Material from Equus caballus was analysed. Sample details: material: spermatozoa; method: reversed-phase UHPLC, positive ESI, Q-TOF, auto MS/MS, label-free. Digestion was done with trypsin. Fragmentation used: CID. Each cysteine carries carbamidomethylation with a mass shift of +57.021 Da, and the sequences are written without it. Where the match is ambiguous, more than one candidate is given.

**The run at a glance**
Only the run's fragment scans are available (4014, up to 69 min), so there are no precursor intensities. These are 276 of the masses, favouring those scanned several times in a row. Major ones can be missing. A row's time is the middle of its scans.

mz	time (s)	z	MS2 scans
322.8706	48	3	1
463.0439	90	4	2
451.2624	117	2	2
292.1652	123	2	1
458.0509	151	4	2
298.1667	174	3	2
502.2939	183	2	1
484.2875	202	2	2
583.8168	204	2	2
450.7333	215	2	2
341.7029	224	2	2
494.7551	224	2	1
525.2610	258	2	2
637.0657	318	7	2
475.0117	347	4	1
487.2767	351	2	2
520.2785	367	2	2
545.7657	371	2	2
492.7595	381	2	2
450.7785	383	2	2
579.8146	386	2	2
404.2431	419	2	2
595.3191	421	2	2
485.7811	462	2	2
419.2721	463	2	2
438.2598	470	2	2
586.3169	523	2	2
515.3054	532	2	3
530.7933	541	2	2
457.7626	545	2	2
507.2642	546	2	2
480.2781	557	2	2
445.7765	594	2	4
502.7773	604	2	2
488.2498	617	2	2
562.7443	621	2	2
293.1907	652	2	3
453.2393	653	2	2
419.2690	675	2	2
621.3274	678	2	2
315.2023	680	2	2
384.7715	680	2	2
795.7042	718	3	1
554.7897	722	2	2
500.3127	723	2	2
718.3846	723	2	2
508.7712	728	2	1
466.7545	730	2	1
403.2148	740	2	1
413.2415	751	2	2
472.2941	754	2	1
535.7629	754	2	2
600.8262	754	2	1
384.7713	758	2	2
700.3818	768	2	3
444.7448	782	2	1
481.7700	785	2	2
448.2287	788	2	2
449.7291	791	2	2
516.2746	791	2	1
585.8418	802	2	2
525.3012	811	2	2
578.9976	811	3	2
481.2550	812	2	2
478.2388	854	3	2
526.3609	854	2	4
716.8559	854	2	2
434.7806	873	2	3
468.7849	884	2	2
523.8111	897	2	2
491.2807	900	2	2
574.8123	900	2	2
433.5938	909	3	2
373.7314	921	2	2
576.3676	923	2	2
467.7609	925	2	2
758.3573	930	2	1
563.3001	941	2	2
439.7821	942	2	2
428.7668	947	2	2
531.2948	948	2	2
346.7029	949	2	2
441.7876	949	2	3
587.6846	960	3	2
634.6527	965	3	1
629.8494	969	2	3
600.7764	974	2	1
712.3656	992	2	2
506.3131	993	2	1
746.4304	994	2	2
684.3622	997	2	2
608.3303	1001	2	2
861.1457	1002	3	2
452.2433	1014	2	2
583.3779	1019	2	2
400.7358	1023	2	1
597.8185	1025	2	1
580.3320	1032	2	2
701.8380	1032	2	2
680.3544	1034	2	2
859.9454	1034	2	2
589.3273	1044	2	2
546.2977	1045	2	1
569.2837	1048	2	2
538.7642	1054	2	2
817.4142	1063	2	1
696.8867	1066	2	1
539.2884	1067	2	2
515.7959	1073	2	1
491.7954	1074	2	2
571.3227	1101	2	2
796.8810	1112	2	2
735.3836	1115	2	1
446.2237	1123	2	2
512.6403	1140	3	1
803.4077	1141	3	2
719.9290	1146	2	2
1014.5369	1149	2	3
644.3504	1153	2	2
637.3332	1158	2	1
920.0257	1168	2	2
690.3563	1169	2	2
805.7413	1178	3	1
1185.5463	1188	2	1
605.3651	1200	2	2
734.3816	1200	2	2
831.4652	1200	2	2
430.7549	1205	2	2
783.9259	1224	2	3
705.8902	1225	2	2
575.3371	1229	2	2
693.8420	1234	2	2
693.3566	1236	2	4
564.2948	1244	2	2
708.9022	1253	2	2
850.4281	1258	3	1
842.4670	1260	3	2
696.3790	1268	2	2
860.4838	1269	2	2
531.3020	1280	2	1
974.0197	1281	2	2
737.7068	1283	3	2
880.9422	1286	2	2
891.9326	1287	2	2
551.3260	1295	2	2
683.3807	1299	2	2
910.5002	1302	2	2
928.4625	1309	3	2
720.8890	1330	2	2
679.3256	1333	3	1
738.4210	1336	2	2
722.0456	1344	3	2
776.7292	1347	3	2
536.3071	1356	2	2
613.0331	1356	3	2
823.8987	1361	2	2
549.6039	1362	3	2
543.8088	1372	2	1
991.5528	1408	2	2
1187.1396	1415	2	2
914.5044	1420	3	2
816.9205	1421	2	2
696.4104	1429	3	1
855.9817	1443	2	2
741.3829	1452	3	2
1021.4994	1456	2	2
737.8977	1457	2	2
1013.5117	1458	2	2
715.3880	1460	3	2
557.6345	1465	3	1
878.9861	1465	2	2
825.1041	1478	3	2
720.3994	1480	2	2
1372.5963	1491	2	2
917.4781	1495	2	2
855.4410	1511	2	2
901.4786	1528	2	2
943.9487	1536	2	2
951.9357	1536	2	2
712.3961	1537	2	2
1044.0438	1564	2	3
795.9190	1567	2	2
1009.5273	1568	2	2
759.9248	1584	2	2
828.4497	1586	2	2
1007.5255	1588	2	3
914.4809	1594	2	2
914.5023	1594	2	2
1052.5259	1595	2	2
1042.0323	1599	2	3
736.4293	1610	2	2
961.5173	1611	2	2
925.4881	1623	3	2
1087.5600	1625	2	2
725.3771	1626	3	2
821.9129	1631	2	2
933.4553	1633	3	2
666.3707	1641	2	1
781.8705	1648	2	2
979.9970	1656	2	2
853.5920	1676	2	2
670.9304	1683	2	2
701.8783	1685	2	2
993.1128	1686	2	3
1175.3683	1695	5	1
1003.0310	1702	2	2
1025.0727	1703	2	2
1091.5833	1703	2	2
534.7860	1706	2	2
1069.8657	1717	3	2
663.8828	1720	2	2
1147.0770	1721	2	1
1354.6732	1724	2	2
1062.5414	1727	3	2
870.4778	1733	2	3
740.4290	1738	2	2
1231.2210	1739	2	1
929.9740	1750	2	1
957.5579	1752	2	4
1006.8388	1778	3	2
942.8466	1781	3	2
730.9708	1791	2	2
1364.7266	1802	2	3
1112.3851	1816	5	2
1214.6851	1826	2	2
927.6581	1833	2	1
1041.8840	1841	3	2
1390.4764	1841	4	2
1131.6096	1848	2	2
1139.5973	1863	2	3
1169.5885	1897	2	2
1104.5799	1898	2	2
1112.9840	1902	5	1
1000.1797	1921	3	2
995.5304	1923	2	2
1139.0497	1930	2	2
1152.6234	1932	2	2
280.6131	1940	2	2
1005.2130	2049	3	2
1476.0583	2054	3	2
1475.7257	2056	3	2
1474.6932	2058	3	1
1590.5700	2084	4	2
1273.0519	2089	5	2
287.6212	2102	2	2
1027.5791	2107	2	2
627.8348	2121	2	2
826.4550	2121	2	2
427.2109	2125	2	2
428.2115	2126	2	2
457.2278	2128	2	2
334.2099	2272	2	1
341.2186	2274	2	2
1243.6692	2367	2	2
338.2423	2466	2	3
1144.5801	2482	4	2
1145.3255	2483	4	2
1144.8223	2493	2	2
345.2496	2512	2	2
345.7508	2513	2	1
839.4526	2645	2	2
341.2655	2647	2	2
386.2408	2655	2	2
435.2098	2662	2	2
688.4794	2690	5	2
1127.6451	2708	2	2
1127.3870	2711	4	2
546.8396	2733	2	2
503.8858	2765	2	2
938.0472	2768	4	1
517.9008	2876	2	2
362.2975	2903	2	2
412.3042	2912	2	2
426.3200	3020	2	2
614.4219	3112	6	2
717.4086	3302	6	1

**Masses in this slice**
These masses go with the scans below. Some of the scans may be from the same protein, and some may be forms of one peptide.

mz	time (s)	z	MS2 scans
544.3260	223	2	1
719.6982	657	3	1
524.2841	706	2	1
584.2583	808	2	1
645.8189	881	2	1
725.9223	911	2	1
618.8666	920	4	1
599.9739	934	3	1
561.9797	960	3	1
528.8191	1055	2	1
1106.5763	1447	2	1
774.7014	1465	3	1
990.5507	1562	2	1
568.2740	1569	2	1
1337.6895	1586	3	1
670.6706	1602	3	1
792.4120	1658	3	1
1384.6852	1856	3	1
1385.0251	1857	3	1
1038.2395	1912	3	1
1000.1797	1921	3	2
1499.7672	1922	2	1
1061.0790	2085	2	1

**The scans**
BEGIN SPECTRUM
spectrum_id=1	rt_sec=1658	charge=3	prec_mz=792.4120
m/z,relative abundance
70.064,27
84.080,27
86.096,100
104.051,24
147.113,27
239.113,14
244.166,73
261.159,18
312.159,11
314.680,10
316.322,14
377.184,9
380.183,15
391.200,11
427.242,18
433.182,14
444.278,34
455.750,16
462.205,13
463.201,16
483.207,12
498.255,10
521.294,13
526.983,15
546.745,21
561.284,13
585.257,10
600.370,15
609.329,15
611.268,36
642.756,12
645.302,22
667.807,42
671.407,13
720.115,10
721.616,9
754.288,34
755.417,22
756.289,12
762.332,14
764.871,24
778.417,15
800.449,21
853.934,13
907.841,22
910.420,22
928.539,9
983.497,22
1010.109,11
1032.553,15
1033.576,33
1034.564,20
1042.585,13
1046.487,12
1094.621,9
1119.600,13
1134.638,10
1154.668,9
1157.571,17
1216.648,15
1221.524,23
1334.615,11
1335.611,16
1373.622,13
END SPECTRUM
Ion assignments: 70.06 = immonium P, 84.08 = immonium K-NH3, 86.10 = immonium L/I, 104.05 = immonium M, 147.11 = y1, 244.17 = y2, 444.28 = y4, 455.75 = y9-H2O++, 521.29 = y10++, 546.75 = b9++, 600.37 = y6, 611.27 = b10++, 667.81 = b11++, 671.41 = y7, 800.45 = y8, 1154.67 = y11, 1221.52 = b10, 1334.62 = b11, 1335.61 = b11 isotope
Putative peptide: LSLHEYMSMELLQEAGVSIPK
Reliability: fairly confident
Other possibilities: none found

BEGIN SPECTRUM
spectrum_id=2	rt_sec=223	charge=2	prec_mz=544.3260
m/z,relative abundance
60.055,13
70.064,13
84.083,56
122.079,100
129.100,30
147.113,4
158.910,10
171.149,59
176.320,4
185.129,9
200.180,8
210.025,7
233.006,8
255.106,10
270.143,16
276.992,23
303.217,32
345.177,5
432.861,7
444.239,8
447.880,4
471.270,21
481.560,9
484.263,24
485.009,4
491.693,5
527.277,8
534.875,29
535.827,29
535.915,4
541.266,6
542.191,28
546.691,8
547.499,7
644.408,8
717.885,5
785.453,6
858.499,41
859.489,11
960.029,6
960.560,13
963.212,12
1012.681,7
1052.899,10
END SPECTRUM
Ion assignments: 129.10 = y1-H2O, 147.11 = y1, 303.22 = y2, 345.18 = b3, 444.24 = b4, 471.27 = b8++, 644.41 = y5, 785.45 = b7, 858.50 = y7
Putative peptide: KTDVIIDRK
Reliability: confident
Other possibilities: none found

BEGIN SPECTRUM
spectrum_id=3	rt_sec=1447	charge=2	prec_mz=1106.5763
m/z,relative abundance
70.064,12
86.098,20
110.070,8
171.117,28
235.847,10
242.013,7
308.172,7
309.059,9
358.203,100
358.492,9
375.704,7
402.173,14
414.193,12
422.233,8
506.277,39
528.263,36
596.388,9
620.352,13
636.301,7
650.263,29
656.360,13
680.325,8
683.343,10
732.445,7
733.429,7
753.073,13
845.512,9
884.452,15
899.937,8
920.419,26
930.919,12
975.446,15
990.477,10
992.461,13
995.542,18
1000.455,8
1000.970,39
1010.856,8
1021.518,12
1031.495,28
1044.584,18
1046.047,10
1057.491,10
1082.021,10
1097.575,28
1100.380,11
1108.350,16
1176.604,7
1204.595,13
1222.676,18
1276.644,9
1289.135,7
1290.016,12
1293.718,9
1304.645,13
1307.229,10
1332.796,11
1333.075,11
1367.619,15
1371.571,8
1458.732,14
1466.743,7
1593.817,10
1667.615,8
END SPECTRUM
Ion assignments: 70.06 = immonium P, 86.10 = immonium L/I, 110.07 = immonium H, 308.17 = b3, 506.28 = b5, 636.30 = y5, 732.45 = b7, 845.51 = b8, 990.48 = y9, 1021.52 = y18++, 1097.58 = precursor-H2O++, 1222.68 = b11, 1293.72 = b12, 1367.62 = y12, 1593.82 = y14
Putative peptide: IGHPTLLLYVDAGPETMTQR
Reliability: fairly confident
Other possibilities: none found

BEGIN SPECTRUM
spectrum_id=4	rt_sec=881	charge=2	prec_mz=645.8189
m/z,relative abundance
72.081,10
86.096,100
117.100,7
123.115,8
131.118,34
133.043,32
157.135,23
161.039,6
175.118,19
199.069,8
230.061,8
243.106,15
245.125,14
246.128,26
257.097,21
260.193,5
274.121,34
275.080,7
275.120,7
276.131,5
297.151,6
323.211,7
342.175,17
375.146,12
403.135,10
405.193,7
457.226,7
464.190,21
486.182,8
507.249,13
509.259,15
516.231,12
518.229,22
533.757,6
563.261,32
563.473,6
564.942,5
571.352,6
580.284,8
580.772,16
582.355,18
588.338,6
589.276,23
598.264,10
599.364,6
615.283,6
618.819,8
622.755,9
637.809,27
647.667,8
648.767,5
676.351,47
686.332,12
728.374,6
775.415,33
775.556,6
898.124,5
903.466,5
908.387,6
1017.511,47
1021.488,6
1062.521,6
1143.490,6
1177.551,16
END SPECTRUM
Ion assignments: 72.08 = immonium V, 86.10 = immonium L/I, 133.04 = immonium C(cam), 175.12 = y1, 243.11 = internal-NQ, 246.13 = a2, 274.12 = b2, 275.08 = internal-CN, 342.18 = internal-NQV, 403.14 = internal-CNQ, 464.19 = y3, 509.26 = y8++, 516.23 = b4, 563.26 = y4, 580.77 = y9-NH3++, 589.28 = y9++, 598.26 = b5-NH3, 615.28 = b5, 676.35 = y5, 728.37 = b6, 775.42 = y6, 903.47 = y7, 1017.51 = y8, 1177.55 = y9
Putative peptide: ICNQVLVCER
Reliability: confident
Other possibilities: none found

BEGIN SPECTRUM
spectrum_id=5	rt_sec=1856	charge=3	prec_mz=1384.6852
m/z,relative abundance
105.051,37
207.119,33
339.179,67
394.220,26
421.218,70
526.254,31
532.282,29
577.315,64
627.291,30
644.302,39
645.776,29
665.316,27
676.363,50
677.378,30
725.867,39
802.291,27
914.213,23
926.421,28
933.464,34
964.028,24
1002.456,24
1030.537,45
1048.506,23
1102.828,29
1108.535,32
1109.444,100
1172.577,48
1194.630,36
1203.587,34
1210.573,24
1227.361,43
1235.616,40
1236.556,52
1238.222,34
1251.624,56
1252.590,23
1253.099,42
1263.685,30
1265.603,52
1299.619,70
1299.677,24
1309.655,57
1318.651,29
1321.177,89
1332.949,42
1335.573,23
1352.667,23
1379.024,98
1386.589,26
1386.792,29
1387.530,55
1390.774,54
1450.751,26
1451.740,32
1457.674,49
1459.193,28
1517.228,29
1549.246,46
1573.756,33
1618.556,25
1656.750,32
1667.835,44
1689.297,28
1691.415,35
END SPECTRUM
Ion assignments: 577.32 = b6, 725.87 = y14++, 933.46 = y18++, 1108.54 = y10, 1172.58 = y22++, 1251.62 = b23++, 1379.02 = precursor-NH3+++, 1450.75 = y14, 1459.19 = y27++, 1689.30 = y31++
Putative peptide: AALPSHVVTMLDNFPTNLHPMSQLSAAVTALNSESNFAR
Reliability: tentative
Other possibilities: none found

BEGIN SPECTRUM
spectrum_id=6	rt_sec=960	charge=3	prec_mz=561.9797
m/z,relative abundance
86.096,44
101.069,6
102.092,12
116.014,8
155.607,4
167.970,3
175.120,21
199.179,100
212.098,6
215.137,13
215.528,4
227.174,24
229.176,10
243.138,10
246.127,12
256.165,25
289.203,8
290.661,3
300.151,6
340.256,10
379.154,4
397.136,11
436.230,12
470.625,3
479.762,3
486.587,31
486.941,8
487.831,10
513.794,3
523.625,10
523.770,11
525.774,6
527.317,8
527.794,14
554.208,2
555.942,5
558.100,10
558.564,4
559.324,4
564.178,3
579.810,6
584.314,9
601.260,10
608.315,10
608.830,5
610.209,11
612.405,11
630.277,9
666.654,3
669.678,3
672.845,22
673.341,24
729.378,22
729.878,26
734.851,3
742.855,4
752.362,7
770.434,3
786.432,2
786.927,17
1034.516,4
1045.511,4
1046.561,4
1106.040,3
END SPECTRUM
Ion assignments: 86.10 = immonium L/I, 175.12 = y1, 199.18 = a2, 227.17 = b2, 300.15 = internal-LEG, 340.26 = b3, 436.23 = y7++, 486.59 = y13+++, 579.81 = y10++, 608.32 = y11++, 672.85 = y12++, 673.34 = y12++ isotope, 729.38 = y13++, 729.88 = y13++ isotope, 1045.51 = y9
Putative peptide: LLLEGISSTHAHHLR
Reliability: confident
Other possibilities: none found

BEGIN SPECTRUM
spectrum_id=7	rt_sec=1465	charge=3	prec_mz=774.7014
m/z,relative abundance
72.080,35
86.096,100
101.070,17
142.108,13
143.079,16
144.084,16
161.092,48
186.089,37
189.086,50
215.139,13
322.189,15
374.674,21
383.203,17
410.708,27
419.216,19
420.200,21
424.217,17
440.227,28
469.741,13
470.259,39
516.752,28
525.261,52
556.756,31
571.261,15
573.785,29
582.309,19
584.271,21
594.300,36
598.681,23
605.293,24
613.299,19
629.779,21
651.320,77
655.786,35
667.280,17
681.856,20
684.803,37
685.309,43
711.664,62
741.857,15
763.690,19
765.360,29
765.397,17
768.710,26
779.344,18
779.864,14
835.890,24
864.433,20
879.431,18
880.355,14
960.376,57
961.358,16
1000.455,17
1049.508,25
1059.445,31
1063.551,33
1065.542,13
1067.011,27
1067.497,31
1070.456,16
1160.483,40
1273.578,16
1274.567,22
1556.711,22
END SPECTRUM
Ion assignments: 72.08 = immonium V, 86.10 = immonium L/I, 101.07 = a1, 374.67 = b7-NH3++, 420.20 = y4, 516.75 = b10-NH3++, 525.26 = b10++, 681.86 = b13++, 765.36 = b7, 864.43 = b8, 879.43 = y16++, 960.38 = y8, 1000.46 = b19-NH3++, 1049.51 = b10, 1059.45 = y9, 1160.48 = y10, 1273.58 = y11
Putative peptide: QQHGNTVVGQITVDMMYGGMR
Reliability: fairly confident
Other possibilities: none found

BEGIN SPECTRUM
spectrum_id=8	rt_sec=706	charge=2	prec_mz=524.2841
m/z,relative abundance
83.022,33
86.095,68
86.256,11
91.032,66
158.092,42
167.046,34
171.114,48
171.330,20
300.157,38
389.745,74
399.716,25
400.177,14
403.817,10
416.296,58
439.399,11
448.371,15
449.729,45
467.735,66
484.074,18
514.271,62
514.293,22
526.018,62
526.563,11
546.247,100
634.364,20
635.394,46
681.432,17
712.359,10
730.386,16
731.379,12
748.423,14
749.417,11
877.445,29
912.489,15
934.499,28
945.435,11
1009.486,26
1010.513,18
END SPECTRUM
Ion assignments: 86.10 = immonium L/I, 158.09 = y1-NH3, 171.11 = b2, 300.16 = b3, 416.30 = y3, 467.74 = y8++, 634.36 = y5, 730.39 = y6-H2O, 731.38 = y6-NH3, 748.42 = y6, 877.45 = y7
Putative peptide: LGENMSLKR
Reliability: confident
Other possibilities: none found

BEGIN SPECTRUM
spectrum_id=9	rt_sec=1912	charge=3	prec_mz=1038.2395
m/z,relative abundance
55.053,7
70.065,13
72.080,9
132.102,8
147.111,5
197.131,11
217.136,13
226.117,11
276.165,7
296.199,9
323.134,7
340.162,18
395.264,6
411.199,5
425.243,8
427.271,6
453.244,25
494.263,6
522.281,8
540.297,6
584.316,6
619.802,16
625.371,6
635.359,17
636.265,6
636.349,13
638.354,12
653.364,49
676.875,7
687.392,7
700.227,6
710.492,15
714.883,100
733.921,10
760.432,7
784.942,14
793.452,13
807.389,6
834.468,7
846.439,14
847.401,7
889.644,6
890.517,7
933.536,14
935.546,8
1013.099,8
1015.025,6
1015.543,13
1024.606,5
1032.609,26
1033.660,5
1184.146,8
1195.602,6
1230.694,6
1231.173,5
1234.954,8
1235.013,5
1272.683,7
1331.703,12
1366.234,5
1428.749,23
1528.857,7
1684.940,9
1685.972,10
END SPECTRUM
Ion assignments: 70.07 = immonium P, 147.11 = y1, 1230.69 = b11, 1331.70 = b12, 1428.75 = b13
Putative peptide: ELIQTSALNFLTPLRNFIEGDYKTISK at M+1
Reliability: doubtful
Other possibilities: none found

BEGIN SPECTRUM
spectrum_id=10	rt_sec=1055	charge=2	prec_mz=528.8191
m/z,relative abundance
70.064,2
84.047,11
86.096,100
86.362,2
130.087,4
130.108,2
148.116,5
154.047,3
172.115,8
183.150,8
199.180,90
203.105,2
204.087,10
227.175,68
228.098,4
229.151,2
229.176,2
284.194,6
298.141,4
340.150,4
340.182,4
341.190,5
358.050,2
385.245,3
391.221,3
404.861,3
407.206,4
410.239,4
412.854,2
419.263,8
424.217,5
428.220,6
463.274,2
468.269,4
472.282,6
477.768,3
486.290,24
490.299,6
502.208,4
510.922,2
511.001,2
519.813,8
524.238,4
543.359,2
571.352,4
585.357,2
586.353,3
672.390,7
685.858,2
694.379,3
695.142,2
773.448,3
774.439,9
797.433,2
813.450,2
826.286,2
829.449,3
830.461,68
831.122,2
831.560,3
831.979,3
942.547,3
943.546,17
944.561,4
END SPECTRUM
Ion assignments: 70.06 = immonium P, 86.10 = immonium L/I, 130.09 = y1-NH3, 199.18 = a2, 227.18 = b2, 284.19 = b3, 385.25 = b4, 463.27 = y9-H2O++, 472.28 = b5, 486.29 = y4, 519.81 = precursor-H2O++, 571.35 = b6, 585.36 = y5, 672.39 = y6, 773.45 = y7, 813.45 = y8-NH3, 830.46 = y8, 943.55 = y9
Putative peptide: ILGTSVPIEK
Reliability: confident
Other possibilities: none found

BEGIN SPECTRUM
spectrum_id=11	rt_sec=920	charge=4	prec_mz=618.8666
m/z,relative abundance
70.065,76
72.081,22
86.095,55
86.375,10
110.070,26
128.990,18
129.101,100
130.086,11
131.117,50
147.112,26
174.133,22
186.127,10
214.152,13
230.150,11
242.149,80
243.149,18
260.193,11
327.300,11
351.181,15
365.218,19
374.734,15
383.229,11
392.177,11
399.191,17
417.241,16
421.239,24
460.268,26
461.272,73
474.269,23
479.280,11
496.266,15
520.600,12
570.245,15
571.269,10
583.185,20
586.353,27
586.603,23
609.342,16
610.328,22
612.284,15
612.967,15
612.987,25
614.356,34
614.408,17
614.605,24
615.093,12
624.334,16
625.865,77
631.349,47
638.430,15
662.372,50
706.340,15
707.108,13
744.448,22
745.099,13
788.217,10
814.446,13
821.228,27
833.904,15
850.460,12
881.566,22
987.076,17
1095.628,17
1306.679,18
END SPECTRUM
Ion assignments: 70.07 = immonium P, 72.08 = immonium V, 86.10 = immonium L/I, 110.07 = immonium H, 129.10 = y1-H2O, 130.09 = y1-NH3, 147.11 = y1, 214.15 = a2, 242.15 = b2, 260.19 = y2, 365.22 = internal-PPVA, 374.73 = y6++, 417.24 = y11+++, 609.34 = b17+++, 614.36 = precursor-H2O++++, 614.61 = precursor-NH3++++, 744.45 = y20+++, 1095.63 = b10
Putative peptide: IQIVKPTVDTKPPVAHTHHILK
Reliability: fairly confident
Other possibilities: none found

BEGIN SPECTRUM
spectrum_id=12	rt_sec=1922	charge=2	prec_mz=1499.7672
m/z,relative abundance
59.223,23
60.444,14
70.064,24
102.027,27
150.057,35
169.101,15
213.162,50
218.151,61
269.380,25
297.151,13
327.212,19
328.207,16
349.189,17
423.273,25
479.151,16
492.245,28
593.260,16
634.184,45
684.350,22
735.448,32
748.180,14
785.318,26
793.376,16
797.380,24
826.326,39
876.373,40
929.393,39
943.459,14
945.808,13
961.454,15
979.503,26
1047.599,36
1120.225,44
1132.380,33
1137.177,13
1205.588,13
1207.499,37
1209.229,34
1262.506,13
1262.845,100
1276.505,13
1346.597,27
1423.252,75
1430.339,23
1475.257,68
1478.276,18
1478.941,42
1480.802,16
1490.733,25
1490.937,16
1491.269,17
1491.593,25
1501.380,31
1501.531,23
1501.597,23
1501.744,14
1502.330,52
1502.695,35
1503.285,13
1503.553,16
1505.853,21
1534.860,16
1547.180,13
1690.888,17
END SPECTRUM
Ion assignments: 70.06 = immonium P, 218.15 = y2, 327.21 = b3, 349.19 = y3, 593.26 = y5, 735.45 = b7, 793.38 = y7, 943.46 = y9-H2O, 961.45 = y9, 1490.73 = precursor-H2O++, 1491.27 = precursor-NH3++
Putative peptide: LGRPTLPSEVGTIICDITNPASLDEMAK
Reliability: fairly confident
Other possibilities: none found

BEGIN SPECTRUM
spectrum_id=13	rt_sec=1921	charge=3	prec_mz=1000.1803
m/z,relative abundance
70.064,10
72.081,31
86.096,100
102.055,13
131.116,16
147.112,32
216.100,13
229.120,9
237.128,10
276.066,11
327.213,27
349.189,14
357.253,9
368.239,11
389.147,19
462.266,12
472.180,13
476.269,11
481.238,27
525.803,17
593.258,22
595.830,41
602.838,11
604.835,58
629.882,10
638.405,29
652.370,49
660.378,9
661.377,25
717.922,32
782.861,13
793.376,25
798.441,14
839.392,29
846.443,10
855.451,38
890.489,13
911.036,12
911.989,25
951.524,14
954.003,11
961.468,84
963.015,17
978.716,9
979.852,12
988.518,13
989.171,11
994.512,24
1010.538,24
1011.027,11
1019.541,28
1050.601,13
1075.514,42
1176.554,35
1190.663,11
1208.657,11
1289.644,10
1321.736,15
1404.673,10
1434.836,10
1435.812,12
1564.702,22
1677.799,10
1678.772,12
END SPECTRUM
Same neutral mass as scan 12, at another charge and at about the same time. Recurring here: scan 12's b3, y3, y5, y7 and y9.
Ion assignments: 70.06 = immonium P, 72.08 = immonium V, 86.10 = immonium L/I, 102.06 = immonium E, 147.11 = y1, 216.10 = internal-TN, 229.12 = internal-EV, 276.07 = internal-CD, 327.21 = b3, 349.19 = y3, 389.15 = internal-ICD, 476.27 = b9++, 481.24 = y9++, 525.80 = b10++, 593.26 = y5, 595.83 = b12-H2O++, 604.84 = b12++, 638.41 = b6, 652.37 = b13-H2O++, 661.38 = b13++, 717.92 = b14++, 782.86 = y14++, 793.38 = y7, 839.39 = y15++, 846.44 = b16-H2O++, 855.45 = b16++, 911.99 = b17++, 951.52 = b9, 954.00 = b18-NH3++, 961.47 = y9, 994.51 = precursor-NH3+++, 1010.54 = b19-H2O++, 1011.03 = b19-NH3++, 1019.54 = b19++, 1050.60 = b10, 1075.51 = y10, 1176.55 = y11, 1190.66 = b12-H2O, 1208.66 = b12, 1289.64 = y12, 1321.74 = b13, 1404.67 = y13, 1434.84 = b14, 1564.70 = y14, 1677.80 = y15
Putative peptide: LGRPTLPSEVGTIICDITNPASLDEMAK
Reliability: confident
Other possibilities: none found

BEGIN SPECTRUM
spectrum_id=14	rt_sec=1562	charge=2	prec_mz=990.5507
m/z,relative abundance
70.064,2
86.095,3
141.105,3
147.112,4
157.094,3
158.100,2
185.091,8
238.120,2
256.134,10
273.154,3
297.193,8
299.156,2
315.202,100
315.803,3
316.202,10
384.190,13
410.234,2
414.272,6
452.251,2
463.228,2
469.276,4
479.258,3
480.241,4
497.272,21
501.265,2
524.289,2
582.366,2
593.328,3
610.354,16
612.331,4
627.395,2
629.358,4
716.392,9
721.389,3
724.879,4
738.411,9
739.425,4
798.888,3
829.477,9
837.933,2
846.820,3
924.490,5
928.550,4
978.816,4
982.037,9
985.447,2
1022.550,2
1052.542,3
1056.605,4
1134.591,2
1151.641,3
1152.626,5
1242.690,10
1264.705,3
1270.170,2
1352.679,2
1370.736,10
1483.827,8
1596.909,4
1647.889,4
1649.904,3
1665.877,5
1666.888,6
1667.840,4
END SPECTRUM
Ion assignments: 70.06 = immonium P, 86.10 = immonium L/I, 147.11 = y1, 185.09 = b2, 238.12 = b3-H2O, 297.19 = y3-H2O, 315.20 = y3, 384.19 = b4, 414.27 = y4, 469.28 = a5, 479.26 = b5-H2O, 480.24 = b5-NH3, 497.27 = b5, 593.33 = b6-NH3, 610.35 = b6, 612.33 = y6-NH3, 629.36 = y6, 716.39 = y7, 721.39 = b7-NH3, 738.41 = b7, 829.48 = y8, 924.49 = b8, 928.55 = y9, 982.04 = precursor-NH3++, 1052.54 = b9, 1056.61 = y10, 1134.59 = b10-NH3, 1151.64 = b10, 1242.69 = y11, 1264.71 = b11, 1370.74 = y12, 1483.83 = y13, 1596.91 = y14, 1647.89 = b15-H2O, 1665.88 = b15, 1666.89 = b15 isotope
Putative peptide: SPAQILQWQVLSNTVPAK
Reliability: confident
Other possibilities: none found

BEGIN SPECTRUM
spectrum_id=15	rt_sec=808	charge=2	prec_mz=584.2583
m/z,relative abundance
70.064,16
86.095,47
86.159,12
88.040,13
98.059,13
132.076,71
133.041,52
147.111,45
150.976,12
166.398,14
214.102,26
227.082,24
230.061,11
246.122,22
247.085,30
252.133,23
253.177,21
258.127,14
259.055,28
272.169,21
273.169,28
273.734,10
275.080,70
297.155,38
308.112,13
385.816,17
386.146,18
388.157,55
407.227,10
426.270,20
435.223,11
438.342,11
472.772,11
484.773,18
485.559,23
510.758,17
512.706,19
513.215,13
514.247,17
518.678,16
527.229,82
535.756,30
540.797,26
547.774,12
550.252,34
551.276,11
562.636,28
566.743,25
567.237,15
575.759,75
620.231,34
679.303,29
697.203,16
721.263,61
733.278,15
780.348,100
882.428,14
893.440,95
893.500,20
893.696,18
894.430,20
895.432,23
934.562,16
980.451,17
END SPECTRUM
Ion assignments: 70.06 = immonium P, 86.10 = immonium L/I, 88.04 = immonium D, 133.04 = immonium C(cam), 247.09 = a2, 272.17 = y2, 275.08 = b2, 388.16 = b3, 527.23 = y8++, 550.25 = y4, 679.30 = y5, 733.28 = b6, 780.35 = y6, 893.44 = y7
Putative peptide: NCLTEDYPR
Reliability: confident
Other possibilities: none found

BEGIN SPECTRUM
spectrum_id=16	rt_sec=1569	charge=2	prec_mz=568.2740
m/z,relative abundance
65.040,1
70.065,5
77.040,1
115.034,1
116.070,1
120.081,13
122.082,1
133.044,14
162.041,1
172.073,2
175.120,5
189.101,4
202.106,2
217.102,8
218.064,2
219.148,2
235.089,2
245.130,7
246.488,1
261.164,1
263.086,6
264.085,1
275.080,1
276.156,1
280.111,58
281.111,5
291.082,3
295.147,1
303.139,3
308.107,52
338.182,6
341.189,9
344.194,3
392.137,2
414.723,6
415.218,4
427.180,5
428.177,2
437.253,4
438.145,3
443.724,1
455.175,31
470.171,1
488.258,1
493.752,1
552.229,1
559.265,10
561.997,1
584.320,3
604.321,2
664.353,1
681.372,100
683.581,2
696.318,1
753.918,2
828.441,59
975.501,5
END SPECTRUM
Ion assignments: 70.07 = immonium P, 120.08 = immonium F, 133.04 = a1, 175.12 = y1, 245.13 = internal-FP, 280.11 = a2, 295.15 = internal-FF, 308.11 = b2, 338.18 = y2, 341.19 = y5++, 414.72 = y6++, 427.18 = a3, 437.25 = y3, 455.18 = b3, 488.26 = y7++, 552.23 = b4, 559.27 = precursor-H2O++, 584.32 = y4, 664.35 = y5-NH3, 681.37 = y5, 828.44 = y6, 975.50 = y7
Putative peptide: CFFPFVYR
Reliability: confident
Other possibilities: none found

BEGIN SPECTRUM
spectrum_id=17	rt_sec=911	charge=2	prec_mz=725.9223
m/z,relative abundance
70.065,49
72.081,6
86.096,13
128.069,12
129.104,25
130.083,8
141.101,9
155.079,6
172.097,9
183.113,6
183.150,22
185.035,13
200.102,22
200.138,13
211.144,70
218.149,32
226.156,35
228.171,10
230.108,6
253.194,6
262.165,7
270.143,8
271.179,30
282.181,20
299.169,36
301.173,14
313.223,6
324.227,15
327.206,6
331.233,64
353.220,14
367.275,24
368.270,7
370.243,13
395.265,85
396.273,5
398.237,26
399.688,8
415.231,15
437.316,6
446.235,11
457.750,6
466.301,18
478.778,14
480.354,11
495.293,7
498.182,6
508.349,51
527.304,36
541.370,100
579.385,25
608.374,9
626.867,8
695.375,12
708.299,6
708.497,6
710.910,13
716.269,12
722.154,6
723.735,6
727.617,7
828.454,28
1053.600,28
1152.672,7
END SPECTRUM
Ion assignments: 70.07 = immonium P, 72.08 = immonium V, 86.10 = immonium L/I, 200.10 = b3, 270.14 = internal-PTA, 282.18 = internal-ALP, 299.17 = b4, 370.24 = a5, 398.24 = b5, 446.24 = y4, 478.78 = y9++, 495.29 = b6, 527.30 = y10++, 608.37 = internal-PKPTAL, 828.45 = y8, 1053.60 = y10, 1152.67 = y11
Putative peptide: AGAVVPKPTALPSSR
Reliability: fairly confident
Other possibilities: none found

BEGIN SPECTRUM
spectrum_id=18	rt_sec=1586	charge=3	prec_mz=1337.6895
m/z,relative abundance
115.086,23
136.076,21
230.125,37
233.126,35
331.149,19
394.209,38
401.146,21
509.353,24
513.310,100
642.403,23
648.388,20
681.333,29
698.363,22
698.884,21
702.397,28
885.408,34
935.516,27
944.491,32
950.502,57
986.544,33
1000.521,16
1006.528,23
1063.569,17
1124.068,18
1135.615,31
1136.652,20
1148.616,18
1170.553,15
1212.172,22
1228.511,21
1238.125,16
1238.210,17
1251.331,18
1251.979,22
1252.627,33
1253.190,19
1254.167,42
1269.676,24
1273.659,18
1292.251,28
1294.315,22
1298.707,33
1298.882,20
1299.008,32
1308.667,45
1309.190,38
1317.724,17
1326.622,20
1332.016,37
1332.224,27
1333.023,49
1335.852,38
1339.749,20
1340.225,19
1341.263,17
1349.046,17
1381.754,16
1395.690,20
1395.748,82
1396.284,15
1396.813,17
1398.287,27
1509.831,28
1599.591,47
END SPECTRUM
Ion assignments: 136.08 = immonium Y, 233.13 = a2, 513.31 = y5, 681.33 = b6, 698.36 = y12++, 1000.52 = b17++, 1006.53 = y17++, 1135.62 = y10, 1253.19 = y22++, 1298.71 = y11, 1308.67 = b22++, 1332.02 = precursor-NH3+++, 1381.75 = y24++, 1395.75 = y12
Putative peptide: YPSYGLNYYQQ(deam)KPVALINNQFLPYPYYAKPAAVR
Reliability: doubtful
Other possibilities: YPSYGLN(deam)YYQQKPVALINNQFLPYPYYAKPAAVR (doubtful); YPSYGLNYYQQKPVALINNQFLPYPYYAKPAAVR at M+1 (doubtful); YPSYGLNYYQQKPVALINN(deam)QFLPYPYYAKPAAVR (doubtful)

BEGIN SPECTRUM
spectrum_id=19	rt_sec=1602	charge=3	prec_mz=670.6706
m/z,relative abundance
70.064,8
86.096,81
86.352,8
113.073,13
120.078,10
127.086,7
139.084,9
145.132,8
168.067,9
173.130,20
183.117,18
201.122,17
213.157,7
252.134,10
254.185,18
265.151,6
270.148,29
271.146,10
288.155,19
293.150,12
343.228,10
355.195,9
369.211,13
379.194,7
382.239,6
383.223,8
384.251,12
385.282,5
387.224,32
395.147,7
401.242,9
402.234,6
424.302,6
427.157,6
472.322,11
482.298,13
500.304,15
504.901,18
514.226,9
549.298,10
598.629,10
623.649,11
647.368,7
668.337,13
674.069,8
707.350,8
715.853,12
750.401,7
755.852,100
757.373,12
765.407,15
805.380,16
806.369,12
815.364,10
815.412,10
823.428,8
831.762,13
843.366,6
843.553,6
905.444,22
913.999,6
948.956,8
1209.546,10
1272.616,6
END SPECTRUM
Ion assignments: 70.06 = immonium P, 86.10 = immonium L/I, 120.08 = immonium F, 173.13 = a2, 201.12 = b2, 270.15 = b3-H2O, 288.16 = b3, 293.15 = y2-NH3, 383.22 = b4-H2O, 387.22 = internal-SSLV, 395.15 = internal-PCH, 401.24 = b4, 482.30 = b5-H2O, 500.30 = b5, 668.34 = y5, 755.85 = y12++, 805.38 = y13++, 815.41 = y6, 905.44 = y15++, 948.96 = y16++, 1209.55 = y9
Putative peptide: ISSLVPGFPCHFPFNYK
Reliability: confident
Other possibilities: none found

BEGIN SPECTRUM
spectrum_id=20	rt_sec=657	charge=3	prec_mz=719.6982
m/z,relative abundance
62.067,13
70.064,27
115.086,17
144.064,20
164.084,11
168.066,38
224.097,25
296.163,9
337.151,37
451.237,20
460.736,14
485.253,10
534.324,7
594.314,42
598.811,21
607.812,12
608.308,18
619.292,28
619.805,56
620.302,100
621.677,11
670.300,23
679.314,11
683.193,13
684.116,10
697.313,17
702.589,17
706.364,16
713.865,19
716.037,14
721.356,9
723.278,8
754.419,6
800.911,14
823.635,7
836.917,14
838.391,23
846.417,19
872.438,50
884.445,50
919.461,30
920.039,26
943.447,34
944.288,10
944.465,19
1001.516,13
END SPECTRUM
Ion assignments: 70.06 = immonium P, 224.10 = b3-H2O, 451.24 = b9-H2O++, 485.25 = b5, 598.81 = b12-H2O++, 607.81 = b12++, 619.81 = y12++, 836.92 = y16++, 846.42 = y8, 919.46 = b9, 943.45 = y9
Putative peptide: GPSSRPLSHPPTPNASQPSSR
Reliability: tentative
Other possibilities: none found

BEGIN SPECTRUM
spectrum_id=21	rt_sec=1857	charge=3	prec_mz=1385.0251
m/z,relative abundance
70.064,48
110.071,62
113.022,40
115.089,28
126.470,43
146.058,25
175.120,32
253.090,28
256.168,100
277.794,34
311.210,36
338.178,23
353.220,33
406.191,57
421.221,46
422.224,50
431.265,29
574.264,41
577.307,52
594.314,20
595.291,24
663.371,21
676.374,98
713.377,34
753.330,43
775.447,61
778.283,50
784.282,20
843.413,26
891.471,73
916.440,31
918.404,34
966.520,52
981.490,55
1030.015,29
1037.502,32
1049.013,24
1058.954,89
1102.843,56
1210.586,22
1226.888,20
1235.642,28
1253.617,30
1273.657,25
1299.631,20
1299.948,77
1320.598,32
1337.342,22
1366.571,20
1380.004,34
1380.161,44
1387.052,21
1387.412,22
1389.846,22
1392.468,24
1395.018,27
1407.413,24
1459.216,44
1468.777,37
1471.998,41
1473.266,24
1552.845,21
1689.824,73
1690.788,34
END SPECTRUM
Ion assignments: 70.06 = immonium P, 110.07 = immonium H, 115.09 = a2, 175.12 = y1, 256.17 = b3, 353.22 = b4, 406.19 = y7++, 421.22 = internal-PSHV, 577.31 = b6, 595.29 = y5, 676.37 = b7, 775.45 = b8, 1030.02 = b19++, 1210.59 = y11, 1235.64 = b12, 1299.63 = b24-NH3++, 1689.82 = y31++
Putative peptide: AALPSHVVTMLDNFPTNLHPMSQLSAAVTALNSESN(deam)FAR
Reliability: tentative
Other possibilities: AALPSHVVTMLDNFPTNLHPMSQLSAAVTALNSESNFAR at M+1 (doubtful); AALPSHVVTMLDNFPTNLHPMSQ(deam)LSAAVTALNSESNFAR (doubtful)

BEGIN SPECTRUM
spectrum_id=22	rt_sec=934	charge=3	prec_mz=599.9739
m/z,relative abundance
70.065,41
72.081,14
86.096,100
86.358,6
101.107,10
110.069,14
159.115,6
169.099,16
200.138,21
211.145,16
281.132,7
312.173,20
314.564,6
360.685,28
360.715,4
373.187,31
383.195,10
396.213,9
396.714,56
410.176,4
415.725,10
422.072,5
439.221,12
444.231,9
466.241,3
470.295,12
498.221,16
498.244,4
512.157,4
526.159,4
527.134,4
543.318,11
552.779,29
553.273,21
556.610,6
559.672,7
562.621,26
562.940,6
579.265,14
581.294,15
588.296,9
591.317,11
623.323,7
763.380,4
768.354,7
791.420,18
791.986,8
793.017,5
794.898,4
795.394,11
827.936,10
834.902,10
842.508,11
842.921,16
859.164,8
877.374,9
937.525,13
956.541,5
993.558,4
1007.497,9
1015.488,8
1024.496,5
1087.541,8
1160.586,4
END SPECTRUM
Ion assignments: 70.07 = immonium P, 72.08 = immonium V, 86.10 = immonium L/I, 110.07 = immonium H, 211.15 = b2, 312.17 = y2, 383.20 = internal-APVD, 396.21 = y7++, 410.18 = y3-NH3, 552.78 = b10++, 588.30 = b11++, 623.32 = y5, 791.42 = y7, 842.92 = y15++, 1007.50 = b9, 1087.54 = b10-NH3
Putative peptide: IPAQIDHTMPAPVDHR
Reliability: fairly confident
Other possibilities: none found

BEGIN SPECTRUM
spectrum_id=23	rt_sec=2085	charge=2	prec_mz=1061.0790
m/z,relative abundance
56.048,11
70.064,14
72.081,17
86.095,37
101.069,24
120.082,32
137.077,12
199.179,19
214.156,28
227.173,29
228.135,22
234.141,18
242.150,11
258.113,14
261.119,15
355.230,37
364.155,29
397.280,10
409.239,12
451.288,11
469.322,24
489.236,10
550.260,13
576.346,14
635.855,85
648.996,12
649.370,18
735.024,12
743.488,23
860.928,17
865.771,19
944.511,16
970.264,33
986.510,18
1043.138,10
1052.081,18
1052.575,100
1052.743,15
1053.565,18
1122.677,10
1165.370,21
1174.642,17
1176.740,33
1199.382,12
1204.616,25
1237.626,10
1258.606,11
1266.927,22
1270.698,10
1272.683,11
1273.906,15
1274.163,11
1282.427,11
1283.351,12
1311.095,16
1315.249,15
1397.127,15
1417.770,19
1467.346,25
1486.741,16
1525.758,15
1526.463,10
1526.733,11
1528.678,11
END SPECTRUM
Ion assignments: 70.06 = immonium P, 86.10 = immonium L/I, 101.07 = a1, 120.08 = immonium F, 214.16 = a2, 234.14 = y2, 242.15 = b2, 355.23 = b3, 451.29 = b4-NH3, 743.49 = b6, 944.51 = b15++, 1052.08 = precursor-H2O++, 1052.58 = precursor-NH3++, 1122.68 = b9-NH3, 1525.76 = y12
Putative peptide: QLLIKFPWLFSFGYFSK
Reliability: fairly confident
Other possibilities: none found

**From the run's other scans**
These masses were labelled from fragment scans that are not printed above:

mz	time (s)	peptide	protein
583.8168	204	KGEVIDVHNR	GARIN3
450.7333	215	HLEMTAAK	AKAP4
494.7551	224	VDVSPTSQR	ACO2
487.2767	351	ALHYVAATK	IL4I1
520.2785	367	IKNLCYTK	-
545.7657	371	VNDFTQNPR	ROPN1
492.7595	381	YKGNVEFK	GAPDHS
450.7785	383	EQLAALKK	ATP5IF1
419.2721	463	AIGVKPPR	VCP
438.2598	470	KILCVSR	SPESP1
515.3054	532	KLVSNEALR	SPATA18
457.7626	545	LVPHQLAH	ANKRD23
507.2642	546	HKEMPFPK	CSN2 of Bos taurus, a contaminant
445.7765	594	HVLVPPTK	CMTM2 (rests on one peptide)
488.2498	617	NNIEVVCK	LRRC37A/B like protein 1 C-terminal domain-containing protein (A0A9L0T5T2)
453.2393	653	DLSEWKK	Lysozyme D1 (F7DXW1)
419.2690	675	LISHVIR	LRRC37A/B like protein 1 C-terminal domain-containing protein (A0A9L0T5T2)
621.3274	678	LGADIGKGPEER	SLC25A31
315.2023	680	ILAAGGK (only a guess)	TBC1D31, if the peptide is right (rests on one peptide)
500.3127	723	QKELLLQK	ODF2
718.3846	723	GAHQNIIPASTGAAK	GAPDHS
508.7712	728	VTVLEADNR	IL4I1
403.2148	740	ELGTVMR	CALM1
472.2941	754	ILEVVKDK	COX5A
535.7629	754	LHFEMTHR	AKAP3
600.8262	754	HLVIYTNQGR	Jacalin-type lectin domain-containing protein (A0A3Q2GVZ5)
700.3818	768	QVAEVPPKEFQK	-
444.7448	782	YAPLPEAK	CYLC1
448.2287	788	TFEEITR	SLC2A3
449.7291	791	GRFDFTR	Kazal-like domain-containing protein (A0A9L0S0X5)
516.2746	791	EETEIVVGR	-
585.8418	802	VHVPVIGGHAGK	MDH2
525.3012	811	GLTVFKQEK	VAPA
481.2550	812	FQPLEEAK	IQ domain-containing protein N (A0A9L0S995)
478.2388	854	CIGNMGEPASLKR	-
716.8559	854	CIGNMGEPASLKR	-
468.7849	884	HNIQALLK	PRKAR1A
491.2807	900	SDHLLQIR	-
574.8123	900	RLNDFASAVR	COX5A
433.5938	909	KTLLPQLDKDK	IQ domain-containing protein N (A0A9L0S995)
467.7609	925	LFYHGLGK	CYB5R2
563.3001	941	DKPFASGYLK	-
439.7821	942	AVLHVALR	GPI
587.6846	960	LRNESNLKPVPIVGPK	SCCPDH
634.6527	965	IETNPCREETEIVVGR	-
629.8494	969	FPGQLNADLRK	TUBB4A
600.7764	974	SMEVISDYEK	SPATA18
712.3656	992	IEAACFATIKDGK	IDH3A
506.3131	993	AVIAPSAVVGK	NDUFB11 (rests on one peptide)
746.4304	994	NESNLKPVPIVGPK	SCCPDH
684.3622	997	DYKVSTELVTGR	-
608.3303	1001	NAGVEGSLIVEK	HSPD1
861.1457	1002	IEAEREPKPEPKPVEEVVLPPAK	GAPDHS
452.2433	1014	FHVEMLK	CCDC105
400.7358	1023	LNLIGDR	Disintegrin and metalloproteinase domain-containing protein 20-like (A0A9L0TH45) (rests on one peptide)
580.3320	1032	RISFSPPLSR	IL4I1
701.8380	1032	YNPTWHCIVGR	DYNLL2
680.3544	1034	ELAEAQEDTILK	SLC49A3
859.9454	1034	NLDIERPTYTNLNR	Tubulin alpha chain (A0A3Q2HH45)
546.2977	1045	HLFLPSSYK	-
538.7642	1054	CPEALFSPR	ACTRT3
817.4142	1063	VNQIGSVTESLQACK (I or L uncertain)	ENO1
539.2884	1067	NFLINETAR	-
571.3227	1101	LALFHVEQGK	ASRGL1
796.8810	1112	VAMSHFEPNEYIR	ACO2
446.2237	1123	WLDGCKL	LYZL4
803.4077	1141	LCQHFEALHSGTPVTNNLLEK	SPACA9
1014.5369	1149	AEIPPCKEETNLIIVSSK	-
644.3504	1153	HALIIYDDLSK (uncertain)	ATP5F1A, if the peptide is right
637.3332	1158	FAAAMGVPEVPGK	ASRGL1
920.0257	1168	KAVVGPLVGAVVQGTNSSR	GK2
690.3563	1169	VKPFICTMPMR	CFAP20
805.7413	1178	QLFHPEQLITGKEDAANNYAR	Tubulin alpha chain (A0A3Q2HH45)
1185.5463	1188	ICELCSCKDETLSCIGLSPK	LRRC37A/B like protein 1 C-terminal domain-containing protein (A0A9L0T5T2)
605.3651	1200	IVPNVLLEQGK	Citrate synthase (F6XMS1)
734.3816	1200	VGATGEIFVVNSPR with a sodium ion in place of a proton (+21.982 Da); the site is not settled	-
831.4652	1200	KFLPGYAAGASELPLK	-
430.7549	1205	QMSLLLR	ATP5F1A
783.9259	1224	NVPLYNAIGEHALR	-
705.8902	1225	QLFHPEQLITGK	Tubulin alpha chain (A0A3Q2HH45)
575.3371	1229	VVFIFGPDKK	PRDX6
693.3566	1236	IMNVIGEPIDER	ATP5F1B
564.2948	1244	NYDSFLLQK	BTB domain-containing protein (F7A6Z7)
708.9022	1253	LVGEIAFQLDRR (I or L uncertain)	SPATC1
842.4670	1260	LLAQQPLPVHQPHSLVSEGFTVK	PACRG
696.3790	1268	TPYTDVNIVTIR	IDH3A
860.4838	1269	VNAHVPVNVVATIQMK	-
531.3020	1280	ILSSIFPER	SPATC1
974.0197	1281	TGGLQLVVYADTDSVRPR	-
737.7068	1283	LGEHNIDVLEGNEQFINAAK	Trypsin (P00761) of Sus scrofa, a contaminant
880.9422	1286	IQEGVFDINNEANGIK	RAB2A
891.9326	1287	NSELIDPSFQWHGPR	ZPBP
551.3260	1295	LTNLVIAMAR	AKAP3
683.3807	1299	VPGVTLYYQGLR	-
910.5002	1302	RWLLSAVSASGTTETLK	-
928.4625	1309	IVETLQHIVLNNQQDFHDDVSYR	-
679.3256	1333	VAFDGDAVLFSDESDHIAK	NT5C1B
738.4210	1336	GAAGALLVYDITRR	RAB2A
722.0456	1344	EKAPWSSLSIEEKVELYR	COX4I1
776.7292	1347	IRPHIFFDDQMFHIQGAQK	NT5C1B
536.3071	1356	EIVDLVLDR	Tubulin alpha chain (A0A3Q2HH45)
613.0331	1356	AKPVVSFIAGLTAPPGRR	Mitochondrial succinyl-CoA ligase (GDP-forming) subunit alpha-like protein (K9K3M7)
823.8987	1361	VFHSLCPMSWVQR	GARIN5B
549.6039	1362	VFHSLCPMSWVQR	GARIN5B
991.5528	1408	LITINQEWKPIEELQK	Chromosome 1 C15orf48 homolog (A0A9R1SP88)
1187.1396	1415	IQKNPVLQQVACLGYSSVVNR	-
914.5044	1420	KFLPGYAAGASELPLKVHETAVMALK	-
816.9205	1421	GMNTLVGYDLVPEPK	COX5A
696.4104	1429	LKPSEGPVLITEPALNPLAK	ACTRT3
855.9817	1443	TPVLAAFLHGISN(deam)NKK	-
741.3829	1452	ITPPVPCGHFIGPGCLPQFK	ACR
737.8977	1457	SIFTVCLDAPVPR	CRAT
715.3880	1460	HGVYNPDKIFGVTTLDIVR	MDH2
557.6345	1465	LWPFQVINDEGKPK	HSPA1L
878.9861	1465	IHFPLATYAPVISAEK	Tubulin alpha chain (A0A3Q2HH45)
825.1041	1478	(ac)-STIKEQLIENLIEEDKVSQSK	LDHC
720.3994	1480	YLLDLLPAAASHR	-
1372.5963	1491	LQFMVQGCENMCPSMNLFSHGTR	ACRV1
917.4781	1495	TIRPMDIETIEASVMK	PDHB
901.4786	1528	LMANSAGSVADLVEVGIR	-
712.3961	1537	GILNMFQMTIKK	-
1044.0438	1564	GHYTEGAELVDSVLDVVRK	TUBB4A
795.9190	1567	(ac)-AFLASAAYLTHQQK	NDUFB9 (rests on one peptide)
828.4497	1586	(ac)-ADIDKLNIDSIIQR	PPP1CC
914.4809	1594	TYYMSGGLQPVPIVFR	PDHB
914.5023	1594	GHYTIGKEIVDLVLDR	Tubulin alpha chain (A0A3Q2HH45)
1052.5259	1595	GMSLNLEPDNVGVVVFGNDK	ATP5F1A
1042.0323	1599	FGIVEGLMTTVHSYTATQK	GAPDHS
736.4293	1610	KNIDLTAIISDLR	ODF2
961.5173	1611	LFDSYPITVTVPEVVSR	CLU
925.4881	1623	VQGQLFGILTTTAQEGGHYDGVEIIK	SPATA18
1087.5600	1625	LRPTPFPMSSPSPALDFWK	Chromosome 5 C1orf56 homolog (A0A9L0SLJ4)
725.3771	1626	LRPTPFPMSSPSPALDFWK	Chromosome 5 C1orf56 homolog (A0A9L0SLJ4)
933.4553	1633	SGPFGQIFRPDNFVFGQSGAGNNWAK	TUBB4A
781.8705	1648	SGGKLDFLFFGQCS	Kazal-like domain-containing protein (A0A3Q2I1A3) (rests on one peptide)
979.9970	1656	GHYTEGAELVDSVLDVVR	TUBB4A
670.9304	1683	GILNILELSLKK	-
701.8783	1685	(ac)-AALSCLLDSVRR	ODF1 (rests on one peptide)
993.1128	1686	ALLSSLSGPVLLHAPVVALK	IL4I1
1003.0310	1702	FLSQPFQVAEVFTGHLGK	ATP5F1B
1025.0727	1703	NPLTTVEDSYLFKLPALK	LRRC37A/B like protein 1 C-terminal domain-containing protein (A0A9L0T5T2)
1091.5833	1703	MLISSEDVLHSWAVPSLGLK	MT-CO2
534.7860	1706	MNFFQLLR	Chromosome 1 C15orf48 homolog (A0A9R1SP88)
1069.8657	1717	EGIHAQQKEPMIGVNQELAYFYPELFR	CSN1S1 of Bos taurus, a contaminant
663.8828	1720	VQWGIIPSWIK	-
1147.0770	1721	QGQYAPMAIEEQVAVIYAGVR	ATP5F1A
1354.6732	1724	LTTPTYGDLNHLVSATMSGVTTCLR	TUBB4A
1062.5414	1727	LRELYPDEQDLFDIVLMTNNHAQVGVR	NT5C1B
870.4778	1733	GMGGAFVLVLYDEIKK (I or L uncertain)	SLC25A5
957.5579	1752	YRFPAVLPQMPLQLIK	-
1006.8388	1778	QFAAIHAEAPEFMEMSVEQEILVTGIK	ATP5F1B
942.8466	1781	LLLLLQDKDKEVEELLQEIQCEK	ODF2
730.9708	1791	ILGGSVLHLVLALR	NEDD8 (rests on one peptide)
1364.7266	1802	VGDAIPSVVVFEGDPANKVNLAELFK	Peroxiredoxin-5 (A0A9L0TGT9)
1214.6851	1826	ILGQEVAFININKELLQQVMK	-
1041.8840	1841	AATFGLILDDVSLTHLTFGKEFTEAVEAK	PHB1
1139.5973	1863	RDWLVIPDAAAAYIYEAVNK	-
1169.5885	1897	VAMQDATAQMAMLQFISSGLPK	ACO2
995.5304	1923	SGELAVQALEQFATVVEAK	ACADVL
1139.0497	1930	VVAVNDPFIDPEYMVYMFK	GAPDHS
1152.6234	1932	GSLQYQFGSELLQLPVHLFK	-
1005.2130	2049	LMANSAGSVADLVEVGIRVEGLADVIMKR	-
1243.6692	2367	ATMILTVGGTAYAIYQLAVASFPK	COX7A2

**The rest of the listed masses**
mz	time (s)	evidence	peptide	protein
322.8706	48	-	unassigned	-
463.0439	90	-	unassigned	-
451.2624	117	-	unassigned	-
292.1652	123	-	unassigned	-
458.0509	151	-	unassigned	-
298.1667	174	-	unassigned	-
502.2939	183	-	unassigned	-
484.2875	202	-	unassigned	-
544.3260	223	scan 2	KTDVIIDRK	Chromosome 1 C15orf48 homolog (A0A9R1SP88)
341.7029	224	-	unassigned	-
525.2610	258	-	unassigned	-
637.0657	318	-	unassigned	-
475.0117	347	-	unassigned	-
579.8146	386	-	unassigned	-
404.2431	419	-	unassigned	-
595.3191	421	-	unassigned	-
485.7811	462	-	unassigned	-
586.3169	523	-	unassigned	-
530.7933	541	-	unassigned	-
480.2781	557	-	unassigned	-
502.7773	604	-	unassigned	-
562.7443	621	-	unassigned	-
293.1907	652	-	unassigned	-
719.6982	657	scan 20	GPSSRPLSHPPTPNASQPSSR (uncertain)	Uncharacterized protein (A0A9L0RLM6), if the peptide is right
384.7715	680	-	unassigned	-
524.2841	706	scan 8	LGENMSLKR	TSFM
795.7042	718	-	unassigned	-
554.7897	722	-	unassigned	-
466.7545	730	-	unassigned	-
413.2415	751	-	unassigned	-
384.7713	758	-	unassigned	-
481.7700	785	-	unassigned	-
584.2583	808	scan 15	NCLTEDYPR	ELSPBP1
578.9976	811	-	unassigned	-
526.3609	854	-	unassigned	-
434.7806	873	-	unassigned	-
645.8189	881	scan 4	ICNQVLVCER	SUCLA2
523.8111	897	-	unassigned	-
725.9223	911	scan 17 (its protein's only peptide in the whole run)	AGAVVPKPTALPSSR	NDUFS7 (rests on one peptide)
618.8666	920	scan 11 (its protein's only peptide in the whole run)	IQIVKPTVDTKPPVAHTHHILK	CFAP97D1 (rests on one peptide)
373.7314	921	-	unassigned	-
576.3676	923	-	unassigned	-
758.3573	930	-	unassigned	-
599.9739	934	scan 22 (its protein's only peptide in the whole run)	IPAQIDHTMPAPVDHR	TEX55 (rests on one peptide)
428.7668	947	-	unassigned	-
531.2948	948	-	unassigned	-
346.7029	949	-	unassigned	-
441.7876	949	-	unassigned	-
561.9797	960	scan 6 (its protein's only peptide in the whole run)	LLLEGISSTHAHHLR	SH3GLB1 (rests on one peptide)
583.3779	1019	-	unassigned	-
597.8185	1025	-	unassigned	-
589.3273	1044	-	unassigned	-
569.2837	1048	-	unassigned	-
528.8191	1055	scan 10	ILGTSVPIEK	TTC39D
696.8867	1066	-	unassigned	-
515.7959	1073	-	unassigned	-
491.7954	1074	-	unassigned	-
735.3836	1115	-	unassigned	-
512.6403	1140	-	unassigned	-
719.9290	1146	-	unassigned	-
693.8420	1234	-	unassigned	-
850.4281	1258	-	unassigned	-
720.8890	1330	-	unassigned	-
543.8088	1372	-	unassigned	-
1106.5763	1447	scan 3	IGHPTLLLYVDAGPETMTQR	AK1
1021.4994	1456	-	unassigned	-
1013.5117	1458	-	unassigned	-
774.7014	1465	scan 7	QQHGNTVVGQITVDMMYGGMR	Citrate synthase (F6XMS1)
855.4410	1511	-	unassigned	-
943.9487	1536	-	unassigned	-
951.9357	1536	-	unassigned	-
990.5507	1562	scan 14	SPAQILQWQVLSNTVPAK	CSN3 of Bos taurus, a contaminant
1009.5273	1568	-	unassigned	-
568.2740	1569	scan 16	CFFPFVYR	Fibronectin type-II domain-containing protein (A0A3Q2HNU3)
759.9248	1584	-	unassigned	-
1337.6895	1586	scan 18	YPSYGLNYYQQ(deam)KPVALINNQFLPYPYYAKPAAVR (only a guess)	CSN3 of Bos taurus, a contaminant, if the peptide is right
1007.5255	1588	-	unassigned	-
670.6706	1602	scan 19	ISSLVPGFPCHFPFNYK	ELSPBP1
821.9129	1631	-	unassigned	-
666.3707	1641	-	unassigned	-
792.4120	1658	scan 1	LSLHEYMSMELLQEAGVSIPK	SUCLA2
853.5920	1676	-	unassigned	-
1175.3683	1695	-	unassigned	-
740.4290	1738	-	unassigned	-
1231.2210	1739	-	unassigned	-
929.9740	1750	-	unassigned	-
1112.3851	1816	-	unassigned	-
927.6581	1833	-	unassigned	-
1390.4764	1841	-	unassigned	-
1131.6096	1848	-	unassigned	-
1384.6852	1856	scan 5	AALPSHVVTMLDNFPTNLHPMSQLSAAVTALNSESNFAR (uncertain)	Citrate synthase (F6XMS1), if the peptide is right
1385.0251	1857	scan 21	AALPSHVVTMLDNFPTNLHPMSQLSAAVTALNSESN(deam)FAR (only a guess)	Citrate synthase (F6XMS1), if the peptide is right
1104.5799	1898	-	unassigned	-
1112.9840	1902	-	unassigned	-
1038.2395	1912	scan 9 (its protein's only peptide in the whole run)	ELIQTSALNFLTPLRNFIEGDYKTISK at M+1 (only a guess)	SH3GLB1, if the peptide is right (rests on one peptide)
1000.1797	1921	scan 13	LGRPTLPSEVGTIICDITNPASLDEMAK	SCCPDH
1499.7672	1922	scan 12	LGRPTLPSEVGTIICDITNPASLDEMAK	SCCPDH
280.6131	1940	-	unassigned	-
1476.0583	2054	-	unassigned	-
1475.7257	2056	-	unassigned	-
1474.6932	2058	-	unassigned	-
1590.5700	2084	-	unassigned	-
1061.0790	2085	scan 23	QLLIKFPWLFSFGYFSK	SCCPDH
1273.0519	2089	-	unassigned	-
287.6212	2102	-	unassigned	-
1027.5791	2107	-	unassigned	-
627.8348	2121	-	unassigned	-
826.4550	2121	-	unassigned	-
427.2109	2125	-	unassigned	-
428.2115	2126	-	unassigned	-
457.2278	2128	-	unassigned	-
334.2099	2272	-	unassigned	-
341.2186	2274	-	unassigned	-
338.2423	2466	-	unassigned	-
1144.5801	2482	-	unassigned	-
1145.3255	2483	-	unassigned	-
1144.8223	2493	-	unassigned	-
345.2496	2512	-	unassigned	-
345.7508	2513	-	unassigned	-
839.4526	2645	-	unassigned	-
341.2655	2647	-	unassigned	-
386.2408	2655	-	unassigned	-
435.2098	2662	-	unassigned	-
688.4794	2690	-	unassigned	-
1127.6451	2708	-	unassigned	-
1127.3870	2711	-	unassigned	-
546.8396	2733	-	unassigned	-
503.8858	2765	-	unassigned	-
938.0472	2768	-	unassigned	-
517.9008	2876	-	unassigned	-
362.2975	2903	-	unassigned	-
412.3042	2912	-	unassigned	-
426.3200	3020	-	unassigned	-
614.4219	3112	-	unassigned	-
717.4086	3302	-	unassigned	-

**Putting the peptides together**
- Scans 1 and 4: 2 peptides of Succinate--CoA ligase [ADP-forming] subunit beta, mitochondrial (SUCLA2, F6ZY52). These scans cover residues 53-73 and 151-160 of its 500 residues.
- Scans 12, 13 and 23: 2 peptides of Saccharopine dehydrogenase-like oxidoreductase (SCCPDH, F6VHF2). These scans cover residues 198-225 and 442-458 of its 564 residues.
- Scans 15 and 19: 2 peptides of Epididymal sperm-binding protein 1 (ELSPBP1, A0A9L0SM97). These scans cover residues 65-73 and 173-189 of its 223 residues.